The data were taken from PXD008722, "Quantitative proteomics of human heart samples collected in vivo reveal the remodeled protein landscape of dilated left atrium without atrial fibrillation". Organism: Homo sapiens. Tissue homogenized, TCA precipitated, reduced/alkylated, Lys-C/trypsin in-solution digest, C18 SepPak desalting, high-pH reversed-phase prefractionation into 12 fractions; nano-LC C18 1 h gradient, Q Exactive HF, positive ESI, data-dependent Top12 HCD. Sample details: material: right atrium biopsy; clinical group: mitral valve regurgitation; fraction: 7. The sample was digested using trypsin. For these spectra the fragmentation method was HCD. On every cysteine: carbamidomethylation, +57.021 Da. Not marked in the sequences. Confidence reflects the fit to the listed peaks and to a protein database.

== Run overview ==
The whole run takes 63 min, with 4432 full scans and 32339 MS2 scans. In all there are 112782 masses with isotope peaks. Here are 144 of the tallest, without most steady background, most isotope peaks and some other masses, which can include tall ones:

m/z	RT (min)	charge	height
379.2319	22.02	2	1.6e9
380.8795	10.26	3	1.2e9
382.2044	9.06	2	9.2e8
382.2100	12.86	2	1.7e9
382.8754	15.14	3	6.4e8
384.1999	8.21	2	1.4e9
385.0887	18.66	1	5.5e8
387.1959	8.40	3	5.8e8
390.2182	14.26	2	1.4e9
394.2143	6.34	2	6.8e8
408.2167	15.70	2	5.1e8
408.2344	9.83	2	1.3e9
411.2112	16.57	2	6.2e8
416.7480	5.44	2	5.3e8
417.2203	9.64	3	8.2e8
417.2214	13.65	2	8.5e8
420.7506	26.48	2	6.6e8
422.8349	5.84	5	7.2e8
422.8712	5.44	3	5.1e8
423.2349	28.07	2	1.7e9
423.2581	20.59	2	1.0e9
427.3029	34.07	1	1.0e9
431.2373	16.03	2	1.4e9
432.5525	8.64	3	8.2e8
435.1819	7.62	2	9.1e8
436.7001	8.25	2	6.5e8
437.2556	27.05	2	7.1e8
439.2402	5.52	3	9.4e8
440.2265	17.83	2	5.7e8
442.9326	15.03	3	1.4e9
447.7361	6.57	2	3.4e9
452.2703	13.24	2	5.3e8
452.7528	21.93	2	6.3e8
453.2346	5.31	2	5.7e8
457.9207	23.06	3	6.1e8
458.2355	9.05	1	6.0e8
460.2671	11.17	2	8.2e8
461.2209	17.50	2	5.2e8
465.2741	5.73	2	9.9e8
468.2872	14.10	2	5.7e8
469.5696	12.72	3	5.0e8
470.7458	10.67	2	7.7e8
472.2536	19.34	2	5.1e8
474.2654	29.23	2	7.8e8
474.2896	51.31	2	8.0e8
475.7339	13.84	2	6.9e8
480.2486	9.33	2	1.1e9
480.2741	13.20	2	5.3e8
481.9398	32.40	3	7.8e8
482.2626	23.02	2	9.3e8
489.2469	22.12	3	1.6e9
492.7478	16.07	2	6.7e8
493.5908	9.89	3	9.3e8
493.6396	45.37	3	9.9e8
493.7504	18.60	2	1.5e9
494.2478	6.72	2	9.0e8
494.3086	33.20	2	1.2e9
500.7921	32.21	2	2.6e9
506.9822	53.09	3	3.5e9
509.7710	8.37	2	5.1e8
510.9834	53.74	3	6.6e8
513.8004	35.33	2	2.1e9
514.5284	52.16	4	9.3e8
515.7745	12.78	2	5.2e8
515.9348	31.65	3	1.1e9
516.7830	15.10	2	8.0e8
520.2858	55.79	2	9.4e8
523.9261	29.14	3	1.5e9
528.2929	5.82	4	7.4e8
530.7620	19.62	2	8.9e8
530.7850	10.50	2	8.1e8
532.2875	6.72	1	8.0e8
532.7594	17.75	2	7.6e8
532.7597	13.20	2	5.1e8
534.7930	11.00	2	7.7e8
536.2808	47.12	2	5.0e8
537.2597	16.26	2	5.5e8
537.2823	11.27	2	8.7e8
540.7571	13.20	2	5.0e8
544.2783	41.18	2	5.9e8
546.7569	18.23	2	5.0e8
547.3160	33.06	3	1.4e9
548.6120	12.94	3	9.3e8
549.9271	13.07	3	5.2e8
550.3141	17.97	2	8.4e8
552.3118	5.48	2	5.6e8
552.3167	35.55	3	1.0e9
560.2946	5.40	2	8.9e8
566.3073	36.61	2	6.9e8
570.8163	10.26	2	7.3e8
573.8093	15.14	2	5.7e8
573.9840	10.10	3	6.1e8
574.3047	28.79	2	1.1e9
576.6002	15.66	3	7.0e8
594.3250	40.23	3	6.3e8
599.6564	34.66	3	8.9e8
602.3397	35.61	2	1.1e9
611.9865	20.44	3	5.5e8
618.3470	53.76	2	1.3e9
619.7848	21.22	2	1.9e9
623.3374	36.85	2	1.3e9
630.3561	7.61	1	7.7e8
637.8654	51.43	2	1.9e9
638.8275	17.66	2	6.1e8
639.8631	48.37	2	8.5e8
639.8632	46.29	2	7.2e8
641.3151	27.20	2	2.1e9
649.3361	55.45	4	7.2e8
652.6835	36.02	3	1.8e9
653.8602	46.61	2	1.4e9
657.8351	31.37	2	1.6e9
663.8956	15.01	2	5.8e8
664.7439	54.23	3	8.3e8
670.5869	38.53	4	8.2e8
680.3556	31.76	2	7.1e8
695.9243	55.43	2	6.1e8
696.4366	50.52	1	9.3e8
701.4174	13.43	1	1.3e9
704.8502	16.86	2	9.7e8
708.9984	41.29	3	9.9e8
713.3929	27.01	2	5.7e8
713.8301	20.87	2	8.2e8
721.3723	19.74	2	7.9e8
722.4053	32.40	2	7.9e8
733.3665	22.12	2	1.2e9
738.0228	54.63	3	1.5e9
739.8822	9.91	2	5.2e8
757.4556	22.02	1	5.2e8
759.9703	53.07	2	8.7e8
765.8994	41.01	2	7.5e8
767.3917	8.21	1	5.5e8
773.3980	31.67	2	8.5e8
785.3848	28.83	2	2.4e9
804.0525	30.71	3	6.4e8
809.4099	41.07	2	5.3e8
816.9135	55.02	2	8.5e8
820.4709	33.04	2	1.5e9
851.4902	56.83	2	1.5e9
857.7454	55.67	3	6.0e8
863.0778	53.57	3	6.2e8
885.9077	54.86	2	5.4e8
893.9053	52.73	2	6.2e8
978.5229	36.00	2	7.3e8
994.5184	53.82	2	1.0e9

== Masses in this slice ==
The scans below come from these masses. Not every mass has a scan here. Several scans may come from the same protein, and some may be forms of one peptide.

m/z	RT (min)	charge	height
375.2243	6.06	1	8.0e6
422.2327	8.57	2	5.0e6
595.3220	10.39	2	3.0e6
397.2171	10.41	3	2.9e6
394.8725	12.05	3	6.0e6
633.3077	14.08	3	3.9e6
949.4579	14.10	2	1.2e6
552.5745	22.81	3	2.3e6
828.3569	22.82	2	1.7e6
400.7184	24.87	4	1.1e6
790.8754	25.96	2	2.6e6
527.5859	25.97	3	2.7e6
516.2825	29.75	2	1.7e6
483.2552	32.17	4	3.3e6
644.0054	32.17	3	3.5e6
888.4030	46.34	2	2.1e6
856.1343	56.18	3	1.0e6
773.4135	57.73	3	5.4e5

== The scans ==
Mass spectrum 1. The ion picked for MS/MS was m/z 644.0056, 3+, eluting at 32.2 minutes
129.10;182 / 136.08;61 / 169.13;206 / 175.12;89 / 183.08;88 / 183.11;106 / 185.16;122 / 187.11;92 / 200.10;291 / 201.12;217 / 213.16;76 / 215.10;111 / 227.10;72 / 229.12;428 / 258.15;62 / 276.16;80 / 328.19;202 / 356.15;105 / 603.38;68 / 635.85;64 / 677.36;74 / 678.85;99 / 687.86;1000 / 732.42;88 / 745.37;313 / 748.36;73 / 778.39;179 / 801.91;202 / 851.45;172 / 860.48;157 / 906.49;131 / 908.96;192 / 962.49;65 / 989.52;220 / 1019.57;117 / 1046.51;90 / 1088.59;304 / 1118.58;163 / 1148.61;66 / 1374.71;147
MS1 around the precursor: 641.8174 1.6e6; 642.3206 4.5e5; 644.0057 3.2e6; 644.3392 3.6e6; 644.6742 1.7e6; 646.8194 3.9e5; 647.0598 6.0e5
Suggested sequence: IDVLDPEELKSESAKEK, probability 99%
Interpreted peaks: 276.16 -> y2, 778.39 -> y7, 906.49 -> y8, 1019.57 -> y9, 1148.61 -> y10, 1374.71 -> y12, 687.86 -> y12^2, 745.37 -> y13^2, 801.91 -> y14^2, 851.45 -> y15^2, 908.96 -> y16^2, 229.12 -> b2, 328.19 -> b3, 129.10 -> y1-H2O, 258.15 -> y2-H2O, 678.85 -> y12-H2O^2, 201.12 -> a2, 185.16 -> int. VL-CO, 187.11 -> int. DV-CO, 213.16 -> int. VL, 215.10 -> int. DV, 227.10 -> int. PE, 356.15 -> int. PEE

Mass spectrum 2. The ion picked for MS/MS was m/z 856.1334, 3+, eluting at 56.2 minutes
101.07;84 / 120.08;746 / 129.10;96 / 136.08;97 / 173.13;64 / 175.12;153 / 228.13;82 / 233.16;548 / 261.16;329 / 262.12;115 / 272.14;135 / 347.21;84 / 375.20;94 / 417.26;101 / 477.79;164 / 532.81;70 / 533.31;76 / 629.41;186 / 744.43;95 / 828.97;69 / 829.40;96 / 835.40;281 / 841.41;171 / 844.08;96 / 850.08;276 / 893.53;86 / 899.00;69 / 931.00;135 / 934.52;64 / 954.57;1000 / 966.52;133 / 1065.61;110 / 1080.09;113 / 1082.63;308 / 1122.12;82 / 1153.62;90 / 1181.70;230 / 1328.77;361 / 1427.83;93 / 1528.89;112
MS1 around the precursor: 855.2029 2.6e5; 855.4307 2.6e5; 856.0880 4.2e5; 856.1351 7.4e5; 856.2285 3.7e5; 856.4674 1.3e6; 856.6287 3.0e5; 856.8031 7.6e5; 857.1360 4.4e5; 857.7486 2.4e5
Suggested sequence: FLFGGLAGM[Oxidation]GATVFVQPLDLVKNR, probability 99%
Interpreted peaks: 175.12 -> y1, 417.26 -> y3, 629.41 -> y5, 744.43 -> y6, 954.57 -> y8, 477.79 -> y8^2, 1082.63 -> y9, 1181.70 -> y10, 1328.77 -> y11, 1427.83 -> y12, 1528.89 -> y13, 828.97 -> y15^2, 931.00 -> y17^2, 966.52 -> y18^2, 1080.09 -> y21^2, 1153.62 -> y22^2, 261.16 -> b2, 272.14 -> y2-NH3, 1065.61 -> y9-NH3, 532.81 -> y9-H2O^2, 533.31 -> y9-NH3^2, 899.00 -> y17-CH4SO^2, 934.52 -> y18-CH4SO^2, 233.16 -> a2, 228.13 -> int. VQ, 262.12 -> int. FGG, 375.20 -> int. FVQ, 101.07 -> imm. Q, 120.08 -> imm. F

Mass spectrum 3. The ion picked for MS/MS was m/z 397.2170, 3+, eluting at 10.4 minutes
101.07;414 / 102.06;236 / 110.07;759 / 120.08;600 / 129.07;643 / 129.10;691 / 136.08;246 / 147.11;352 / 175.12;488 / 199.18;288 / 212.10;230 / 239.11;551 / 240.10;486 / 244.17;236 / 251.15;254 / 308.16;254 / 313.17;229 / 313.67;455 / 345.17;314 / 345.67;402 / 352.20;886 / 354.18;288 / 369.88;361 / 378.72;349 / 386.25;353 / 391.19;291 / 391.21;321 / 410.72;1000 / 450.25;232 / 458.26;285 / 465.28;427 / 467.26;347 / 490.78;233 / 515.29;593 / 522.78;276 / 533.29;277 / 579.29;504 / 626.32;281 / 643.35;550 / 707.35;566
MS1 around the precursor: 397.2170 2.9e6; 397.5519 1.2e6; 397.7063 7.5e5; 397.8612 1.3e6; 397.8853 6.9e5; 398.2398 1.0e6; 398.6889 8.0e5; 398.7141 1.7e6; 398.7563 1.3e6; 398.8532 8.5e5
Suggested sequence: QQILQEM[Oxidation]RK, probability 99%
Interpreted peaks: 147.11 -> y1, 450.25 -> y3, 579.29 -> y4, 707.35 -> y5, 354.18 -> y5^2, 410.72 -> y6^2, 467.26 -> y7^2, 129.10 -> y1-H2O, 386.25 -> y3-CH4SO, 515.29 -> y4-CH4SO, 643.35 -> y5-CH4SO, 345.17 -> y5-H2O^2, 345.67 -> y5-NH3^2, 378.72 -> y6-CH4SO^2, 458.26 -> y7-H2O^2, 522.78 -> y8-NH3^2, 239.11 -> b2-H2O, 240.10 -> b2-NH3, 352.20 -> b3-H2O, 465.28 -> b4-H2O, 101.07 -> a1, 391.21 -> precursor-H2O^3, 102.06 -> imm. E

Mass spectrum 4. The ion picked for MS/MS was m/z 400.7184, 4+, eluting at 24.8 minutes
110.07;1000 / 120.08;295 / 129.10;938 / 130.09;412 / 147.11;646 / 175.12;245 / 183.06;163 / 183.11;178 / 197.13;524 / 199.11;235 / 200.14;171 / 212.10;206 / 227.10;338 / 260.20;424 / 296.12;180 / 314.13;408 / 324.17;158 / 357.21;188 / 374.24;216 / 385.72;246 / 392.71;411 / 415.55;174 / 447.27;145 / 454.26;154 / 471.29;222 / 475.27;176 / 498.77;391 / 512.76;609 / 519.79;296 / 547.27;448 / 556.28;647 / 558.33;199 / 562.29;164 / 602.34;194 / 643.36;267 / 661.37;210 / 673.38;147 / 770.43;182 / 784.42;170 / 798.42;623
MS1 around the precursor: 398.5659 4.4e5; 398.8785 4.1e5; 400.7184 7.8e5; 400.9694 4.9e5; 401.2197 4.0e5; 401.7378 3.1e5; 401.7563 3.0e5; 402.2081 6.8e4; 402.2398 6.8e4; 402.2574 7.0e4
Suggested sequence: ELLHSVHPESPNLK, probability 99%
Interpreted peaks: 147.11 -> y1, 260.20 -> y2, 374.24 -> y3, 471.29 -> y4, 558.33 -> y5, 784.42 -> y7, 392.71 -> y7^2, 415.55 -> y11^3, 129.10 -> y1-H2O, 130.09 -> y1-NH3, 357.21 -> y3-NH3, 454.26 -> y4-NH3, 475.27 -> b4-H2O, 562.29 -> b5-H2O, 661.37 -> b6-H2O, 798.42 -> b7-H2O, 512.76 -> b9-H2O^2, 556.28 -> b10-H2O^2, 199.11 -> int. PE-CO, 212.10 -> int. PN, 227.10 -> int. PE, 296.12 -> int. PES-H2O, 314.13 -> int. PES, 324.17 -> int. HSV, 110.07 -> imm. H

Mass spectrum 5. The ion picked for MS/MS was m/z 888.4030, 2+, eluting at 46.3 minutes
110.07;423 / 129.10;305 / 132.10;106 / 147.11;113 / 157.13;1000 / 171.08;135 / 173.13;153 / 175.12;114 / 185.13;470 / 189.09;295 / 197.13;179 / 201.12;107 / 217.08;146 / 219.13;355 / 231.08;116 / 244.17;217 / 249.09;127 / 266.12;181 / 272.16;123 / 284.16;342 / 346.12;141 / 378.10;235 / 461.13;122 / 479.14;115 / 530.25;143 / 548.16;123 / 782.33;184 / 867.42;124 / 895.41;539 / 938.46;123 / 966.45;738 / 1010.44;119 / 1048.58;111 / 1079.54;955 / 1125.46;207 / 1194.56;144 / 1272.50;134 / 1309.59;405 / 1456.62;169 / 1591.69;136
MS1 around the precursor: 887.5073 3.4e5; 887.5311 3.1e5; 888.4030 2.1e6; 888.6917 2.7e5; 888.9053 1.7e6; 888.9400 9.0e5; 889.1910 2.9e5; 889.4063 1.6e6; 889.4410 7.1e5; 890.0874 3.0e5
Suggested sequence: AISEELDHALN[Deamidated]DM[Oxidation]TSI, probability 99%
Interpreted peaks: 132.10 -> y1, 219.13 -> y2, 1591.69 -> y14, 185.13 -> b2, 272.16 -> b3, 530.25 -> b5, 895.41 -> b8, 966.45 -> b9, 1079.54 -> b10, 1194.56 -> b11, 1309.59 -> b12, 1456.62 -> b13, 201.12 -> y2-H2O, 157.13 -> a2, 244.17 -> a3, 867.42 -> a8, 938.46 -> a9, 171.08 -> int. TS-H2O, 189.09 -> int. TS, 217.08 -> int. SE, 231.08 -> int. M[Oxidation]T-H2O, 249.09 -> int. M[Oxidation]T, 346.12 -> int. SEE, 378.10 -> int. N[Deamidated]DM[Oxidation], 479.14 -> int. N[Deamidated]DM[Oxidation]T, 110.07 -> imm. H

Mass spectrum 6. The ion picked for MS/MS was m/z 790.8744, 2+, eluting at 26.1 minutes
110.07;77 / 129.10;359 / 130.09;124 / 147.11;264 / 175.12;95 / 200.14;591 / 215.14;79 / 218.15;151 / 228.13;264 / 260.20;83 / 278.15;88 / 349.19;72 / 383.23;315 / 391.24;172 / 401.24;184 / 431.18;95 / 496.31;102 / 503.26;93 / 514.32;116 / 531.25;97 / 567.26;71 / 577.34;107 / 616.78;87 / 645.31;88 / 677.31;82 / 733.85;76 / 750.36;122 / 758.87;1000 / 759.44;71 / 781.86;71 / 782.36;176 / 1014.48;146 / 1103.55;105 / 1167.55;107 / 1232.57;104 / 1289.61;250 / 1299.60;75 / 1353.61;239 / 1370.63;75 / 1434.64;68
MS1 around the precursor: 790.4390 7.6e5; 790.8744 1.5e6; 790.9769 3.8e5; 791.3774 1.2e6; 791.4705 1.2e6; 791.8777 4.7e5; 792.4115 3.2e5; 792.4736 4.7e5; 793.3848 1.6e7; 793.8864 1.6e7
Suggested sequence: NLGESEIRDAM[Oxidation]MAK, probability 99%
Interpreted peaks: 147.11 -> y1, 218.15 -> y2, 349.19 -> y3, 567.26 -> y5, 1167.55 -> y10, 1353.61 -> y12, 677.31 -> y12^2, 733.85 -> y13^2, 228.13 -> b2, 1014.48 -> b9, 616.78 -> b11^2, 1434.64 -> b13, 129.10 -> y1-H2O, 130.09 -> y1-NH3, 1103.55 -> y10-CH4SO, 1289.61 -> y12-CH4SO, 645.31 -> y12-CH4SO^2, 1299.60 -> b12-CH4SO, 1370.63 -> b13-CH4SO, 200.14 -> a2, 758.87 -> precursor-CH4SO^2, 781.86 -> precursor-H2O^2, 782.36 -> precursor-NH3^2

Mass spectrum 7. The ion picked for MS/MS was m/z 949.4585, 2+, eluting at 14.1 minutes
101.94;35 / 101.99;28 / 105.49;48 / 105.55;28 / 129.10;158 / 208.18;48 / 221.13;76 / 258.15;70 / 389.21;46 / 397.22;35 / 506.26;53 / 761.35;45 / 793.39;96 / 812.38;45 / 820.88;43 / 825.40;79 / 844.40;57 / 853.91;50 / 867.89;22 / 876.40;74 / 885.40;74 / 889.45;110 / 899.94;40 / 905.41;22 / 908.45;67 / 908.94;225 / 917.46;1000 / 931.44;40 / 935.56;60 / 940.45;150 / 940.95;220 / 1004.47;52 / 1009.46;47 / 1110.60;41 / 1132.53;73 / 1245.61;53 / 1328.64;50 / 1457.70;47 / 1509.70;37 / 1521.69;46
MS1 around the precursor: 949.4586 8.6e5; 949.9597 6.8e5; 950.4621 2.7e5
Suggested sequence: TFKEM[Oxidation]LQDRESQNQK, probability 99%
Interpreted peaks: 389.21 -> y3, 889.45 -> y7, 1004.47 -> y8, 1132.53 -> y9, 1245.61 -> y10, 1521.69 -> y12, 761.35 -> y12^2, 825.40 -> y13^2, 506.26 -> b4, 1009.46 -> b8, 1509.70 -> b12, 876.40 -> b14^2, 129.10 -> y1-H2O, 258.15 -> y2-NH3, 1457.70 -> y12-CH4SO, 793.39 -> y13-CH4SO^2, 867.89 -> b14-NH3^2, 221.13 -> a2, 917.46 -> precursor-CH4SO^2, 940.45 -> precursor-H2O^2, 940.95 -> precursor-NH3^2

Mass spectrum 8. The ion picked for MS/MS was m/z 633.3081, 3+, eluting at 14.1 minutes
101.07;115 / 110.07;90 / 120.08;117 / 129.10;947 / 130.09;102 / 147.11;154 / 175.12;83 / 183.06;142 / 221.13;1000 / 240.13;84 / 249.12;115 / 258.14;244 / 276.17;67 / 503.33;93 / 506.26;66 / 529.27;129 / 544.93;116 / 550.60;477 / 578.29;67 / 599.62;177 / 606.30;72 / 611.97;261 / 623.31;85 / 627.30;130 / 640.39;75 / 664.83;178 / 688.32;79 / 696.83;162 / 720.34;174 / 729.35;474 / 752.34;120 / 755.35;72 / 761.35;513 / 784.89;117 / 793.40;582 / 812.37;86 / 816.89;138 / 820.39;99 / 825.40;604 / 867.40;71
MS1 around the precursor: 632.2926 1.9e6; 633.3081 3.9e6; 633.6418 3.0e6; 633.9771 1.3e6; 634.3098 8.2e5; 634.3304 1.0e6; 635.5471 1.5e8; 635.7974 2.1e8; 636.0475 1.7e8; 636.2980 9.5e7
Same neutral mass as scan 7, at another charge and at about the same time. Recurring here: scan 7's b4, y12^2 and y13^2.
Suggested sequence: TFKEM[Oxidation]LQDRESQNQK, probability 99%
Interpreted peaks: 147.11 -> y1, 623.31 -> y10^2, 696.83 -> y11^2, 761.35 -> y12^2, 825.40 -> y13^2, 550.60 -> y13^3, 599.62 -> y14^3, 249.12 -> b2, 506.26 -> b4, 755.35 -> b12^2, 812.37 -> b13^2, 129.10 -> y1-H2O, 130.09 -> y1-NH3, 258.14 -> y2-NH3, 664.83 -> y11-CH4SO^2, 688.32 -> y11-NH3^2, 729.35 -> y12-CH4SO^2, 752.34 -> y12-H2O^2, 793.40 -> y13-CH4SO^2, 816.89 -> y13-NH3^2, 867.40 -> b14-H2O^2, 221.13 -> a2, 611.97 -> precursor-CH4SO^3, 627.30 -> precursor-H2O^3, 276.17 -> int. FK, 101.07 -> imm. Q, 120.08 -> imm. F

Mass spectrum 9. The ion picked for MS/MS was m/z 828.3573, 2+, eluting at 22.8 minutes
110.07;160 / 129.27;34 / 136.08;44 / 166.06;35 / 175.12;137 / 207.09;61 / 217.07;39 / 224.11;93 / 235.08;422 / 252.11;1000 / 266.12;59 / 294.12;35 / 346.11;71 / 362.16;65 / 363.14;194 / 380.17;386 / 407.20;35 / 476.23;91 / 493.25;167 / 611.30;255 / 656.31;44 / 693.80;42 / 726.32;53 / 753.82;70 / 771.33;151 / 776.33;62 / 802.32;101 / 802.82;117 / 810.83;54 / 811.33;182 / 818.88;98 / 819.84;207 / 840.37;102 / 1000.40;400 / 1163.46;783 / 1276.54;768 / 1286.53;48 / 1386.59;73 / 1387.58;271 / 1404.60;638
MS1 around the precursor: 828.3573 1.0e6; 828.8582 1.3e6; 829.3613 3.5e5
Suggested sequence: NHQLYCNDCYLR, probability 99%
Interpreted peaks: 175.12 -> y1, 611.30 -> y4, 726.32 -> y5, 840.37 -> y6, 1000.40 -> y7, 1163.46 -> y8, 1276.54 -> y9, 1404.60 -> y10, 771.33 -> y11^2, 252.11 -> b2, 380.17 -> b3, 493.25 -> b4, 656.31 -> b5, 1386.59 -> y10-H2O, 1387.58 -> y10-NH3, 693.80 -> y10-H2O^2, 235.08 -> b2-NH3, 362.16 -> b3-H2O, 363.14 -> b3-NH3, 476.23 -> b4-NH3, 224.11 -> a2, 819.84 -> precursor-NH3^2, 266.12 -> int. HQ, 110.07 -> imm. H, 136.08 -> imm. Y

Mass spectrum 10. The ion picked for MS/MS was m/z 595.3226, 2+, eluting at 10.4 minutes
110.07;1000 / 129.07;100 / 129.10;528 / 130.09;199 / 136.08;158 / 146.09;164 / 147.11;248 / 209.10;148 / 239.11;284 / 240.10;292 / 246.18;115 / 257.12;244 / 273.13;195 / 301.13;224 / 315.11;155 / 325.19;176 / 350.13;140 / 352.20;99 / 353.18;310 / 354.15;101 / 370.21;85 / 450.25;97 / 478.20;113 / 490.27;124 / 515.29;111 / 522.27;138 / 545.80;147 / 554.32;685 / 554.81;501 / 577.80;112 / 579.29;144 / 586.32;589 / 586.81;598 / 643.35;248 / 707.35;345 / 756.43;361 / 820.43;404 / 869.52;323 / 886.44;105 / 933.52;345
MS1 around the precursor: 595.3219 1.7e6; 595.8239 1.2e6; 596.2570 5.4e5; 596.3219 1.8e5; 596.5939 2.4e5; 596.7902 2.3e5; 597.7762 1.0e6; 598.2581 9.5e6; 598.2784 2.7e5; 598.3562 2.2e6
The same neutral mass as scan 3, in a different charge state and at about the same time. Recurring here: that scan's y1, y3, y4 and y5.
Suggested sequence: QQILQEM[Oxidation]RK, probability 99%
Interpreted peaks: 147.11 -> y1, 450.25 -> y3, 579.29 -> y4, 707.35 -> y5, 820.43 -> y6, 933.52 -> y7, 257.12 -> b2, 370.21 -> b3, 522.27 -> b8^2, 129.10 -> y1-H2O, 130.09 -> y1-NH3, 515.29 -> y4-CH4SO, 643.35 -> y5-CH4SO, 756.43 -> y6-CH4SO, 869.52 -> y7-CH4SO, 239.11 -> b2-H2O, 240.10 -> b2-NH3, 352.20 -> b3-H2O, 353.18 -> b3-NH3, 586.32 -> precursor-H2O^2, 586.81 -> precursor-NH3^2

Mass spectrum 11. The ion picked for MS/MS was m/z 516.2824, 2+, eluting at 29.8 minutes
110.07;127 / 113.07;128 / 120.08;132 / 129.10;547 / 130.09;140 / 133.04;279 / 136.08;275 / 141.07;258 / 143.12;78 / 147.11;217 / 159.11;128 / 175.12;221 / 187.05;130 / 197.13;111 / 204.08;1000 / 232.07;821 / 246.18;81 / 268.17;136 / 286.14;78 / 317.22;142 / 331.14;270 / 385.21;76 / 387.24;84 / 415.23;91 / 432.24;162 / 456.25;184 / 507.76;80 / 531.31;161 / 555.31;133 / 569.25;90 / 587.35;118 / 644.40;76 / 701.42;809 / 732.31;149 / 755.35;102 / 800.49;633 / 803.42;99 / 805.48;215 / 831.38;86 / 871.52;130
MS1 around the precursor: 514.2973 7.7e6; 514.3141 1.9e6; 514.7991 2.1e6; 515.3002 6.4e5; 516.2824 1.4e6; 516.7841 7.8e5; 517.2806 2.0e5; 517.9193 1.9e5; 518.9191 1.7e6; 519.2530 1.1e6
Suggested sequence: CAVGLVDAVK, probability 99%
Interpreted peaks: 147.11 -> y1, 246.18 -> y2, 317.22 -> y3, 432.24 -> y4, 531.31 -> y5, 644.40 -> y6, 701.42 -> y7, 800.49 -> y8, 871.52 -> y9, 232.07 -> b2, 331.14 -> b3, 129.10 -> y1-H2O, 130.09 -> y1-NH3, 133.04 -> a1, 204.08 -> a2, 507.76 -> precursor-NH3^2, 286.14 -> int. VDA, 385.21 -> int. GLVD

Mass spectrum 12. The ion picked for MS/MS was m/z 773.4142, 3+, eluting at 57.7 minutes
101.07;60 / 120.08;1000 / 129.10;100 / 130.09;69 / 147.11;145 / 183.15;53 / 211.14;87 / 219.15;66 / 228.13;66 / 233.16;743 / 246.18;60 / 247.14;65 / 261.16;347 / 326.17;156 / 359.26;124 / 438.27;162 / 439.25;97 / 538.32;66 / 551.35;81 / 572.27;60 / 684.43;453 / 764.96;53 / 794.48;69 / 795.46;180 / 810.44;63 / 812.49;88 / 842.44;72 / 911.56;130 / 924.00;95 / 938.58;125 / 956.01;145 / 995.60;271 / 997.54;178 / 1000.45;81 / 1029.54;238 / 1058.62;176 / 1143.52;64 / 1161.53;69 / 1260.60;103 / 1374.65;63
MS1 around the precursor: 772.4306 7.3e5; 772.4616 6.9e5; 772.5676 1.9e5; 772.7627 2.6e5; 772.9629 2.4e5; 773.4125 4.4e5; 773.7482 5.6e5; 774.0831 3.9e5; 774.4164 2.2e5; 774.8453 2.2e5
Suggested sequence: unassigned

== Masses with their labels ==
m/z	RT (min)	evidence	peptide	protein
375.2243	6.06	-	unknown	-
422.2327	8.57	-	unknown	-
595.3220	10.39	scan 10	QQILQEM[Oxidation]RK	LMO7
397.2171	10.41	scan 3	QQILQEM[Oxidation]RK	LMO7
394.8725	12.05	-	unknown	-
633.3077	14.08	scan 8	TFKEM[Oxidation]LQDRESQNQK	LMO7
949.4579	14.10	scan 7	TFKEM[Oxidation]LQDRESQNQK	LMO7
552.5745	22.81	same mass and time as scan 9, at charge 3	NHQLYCNDCYLR	LMO7
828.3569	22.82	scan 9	NHQLYCNDCYLR	LMO7
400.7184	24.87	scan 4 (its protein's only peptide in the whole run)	ELLHSVHPESPNLK	MTMR6 (rests on one peptide)
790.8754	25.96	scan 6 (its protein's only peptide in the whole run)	NLGESEIRDAM[Oxidation]MAK	PSMD6 (rests on one peptide)
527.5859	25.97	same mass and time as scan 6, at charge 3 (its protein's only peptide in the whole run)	NLGESEIRDAM[Oxidation]MAK	PSMD6 (rests on one peptide)
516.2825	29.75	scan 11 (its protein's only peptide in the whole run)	CAVGLVDAVK	COG1 (rests on one peptide)
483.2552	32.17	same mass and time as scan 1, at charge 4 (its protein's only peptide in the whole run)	IDVLDPEELKSESAKEK	PBDC1 (rests on one peptide)
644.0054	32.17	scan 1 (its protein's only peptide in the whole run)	IDVLDPEELKSESAKEK	PBDC1 (rests on one peptide)
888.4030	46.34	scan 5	AISEELDHALN[Deamidated]DM[Oxidation]TSI	TPM1 (or a close relative)
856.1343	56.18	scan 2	FLFGGLAGM[Oxidation]GATVFVQPLDLVKNR	SLC25A11
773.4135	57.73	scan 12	unknown	-

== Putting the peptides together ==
- Scans 3, 7, 8, 9 and 10: 3 peptides of LIM domain only protein 7 (LMO7, Q8WWI1). These scans cover residues 780-794, 1468-1476 and 1663-1674 of its 1683 residues.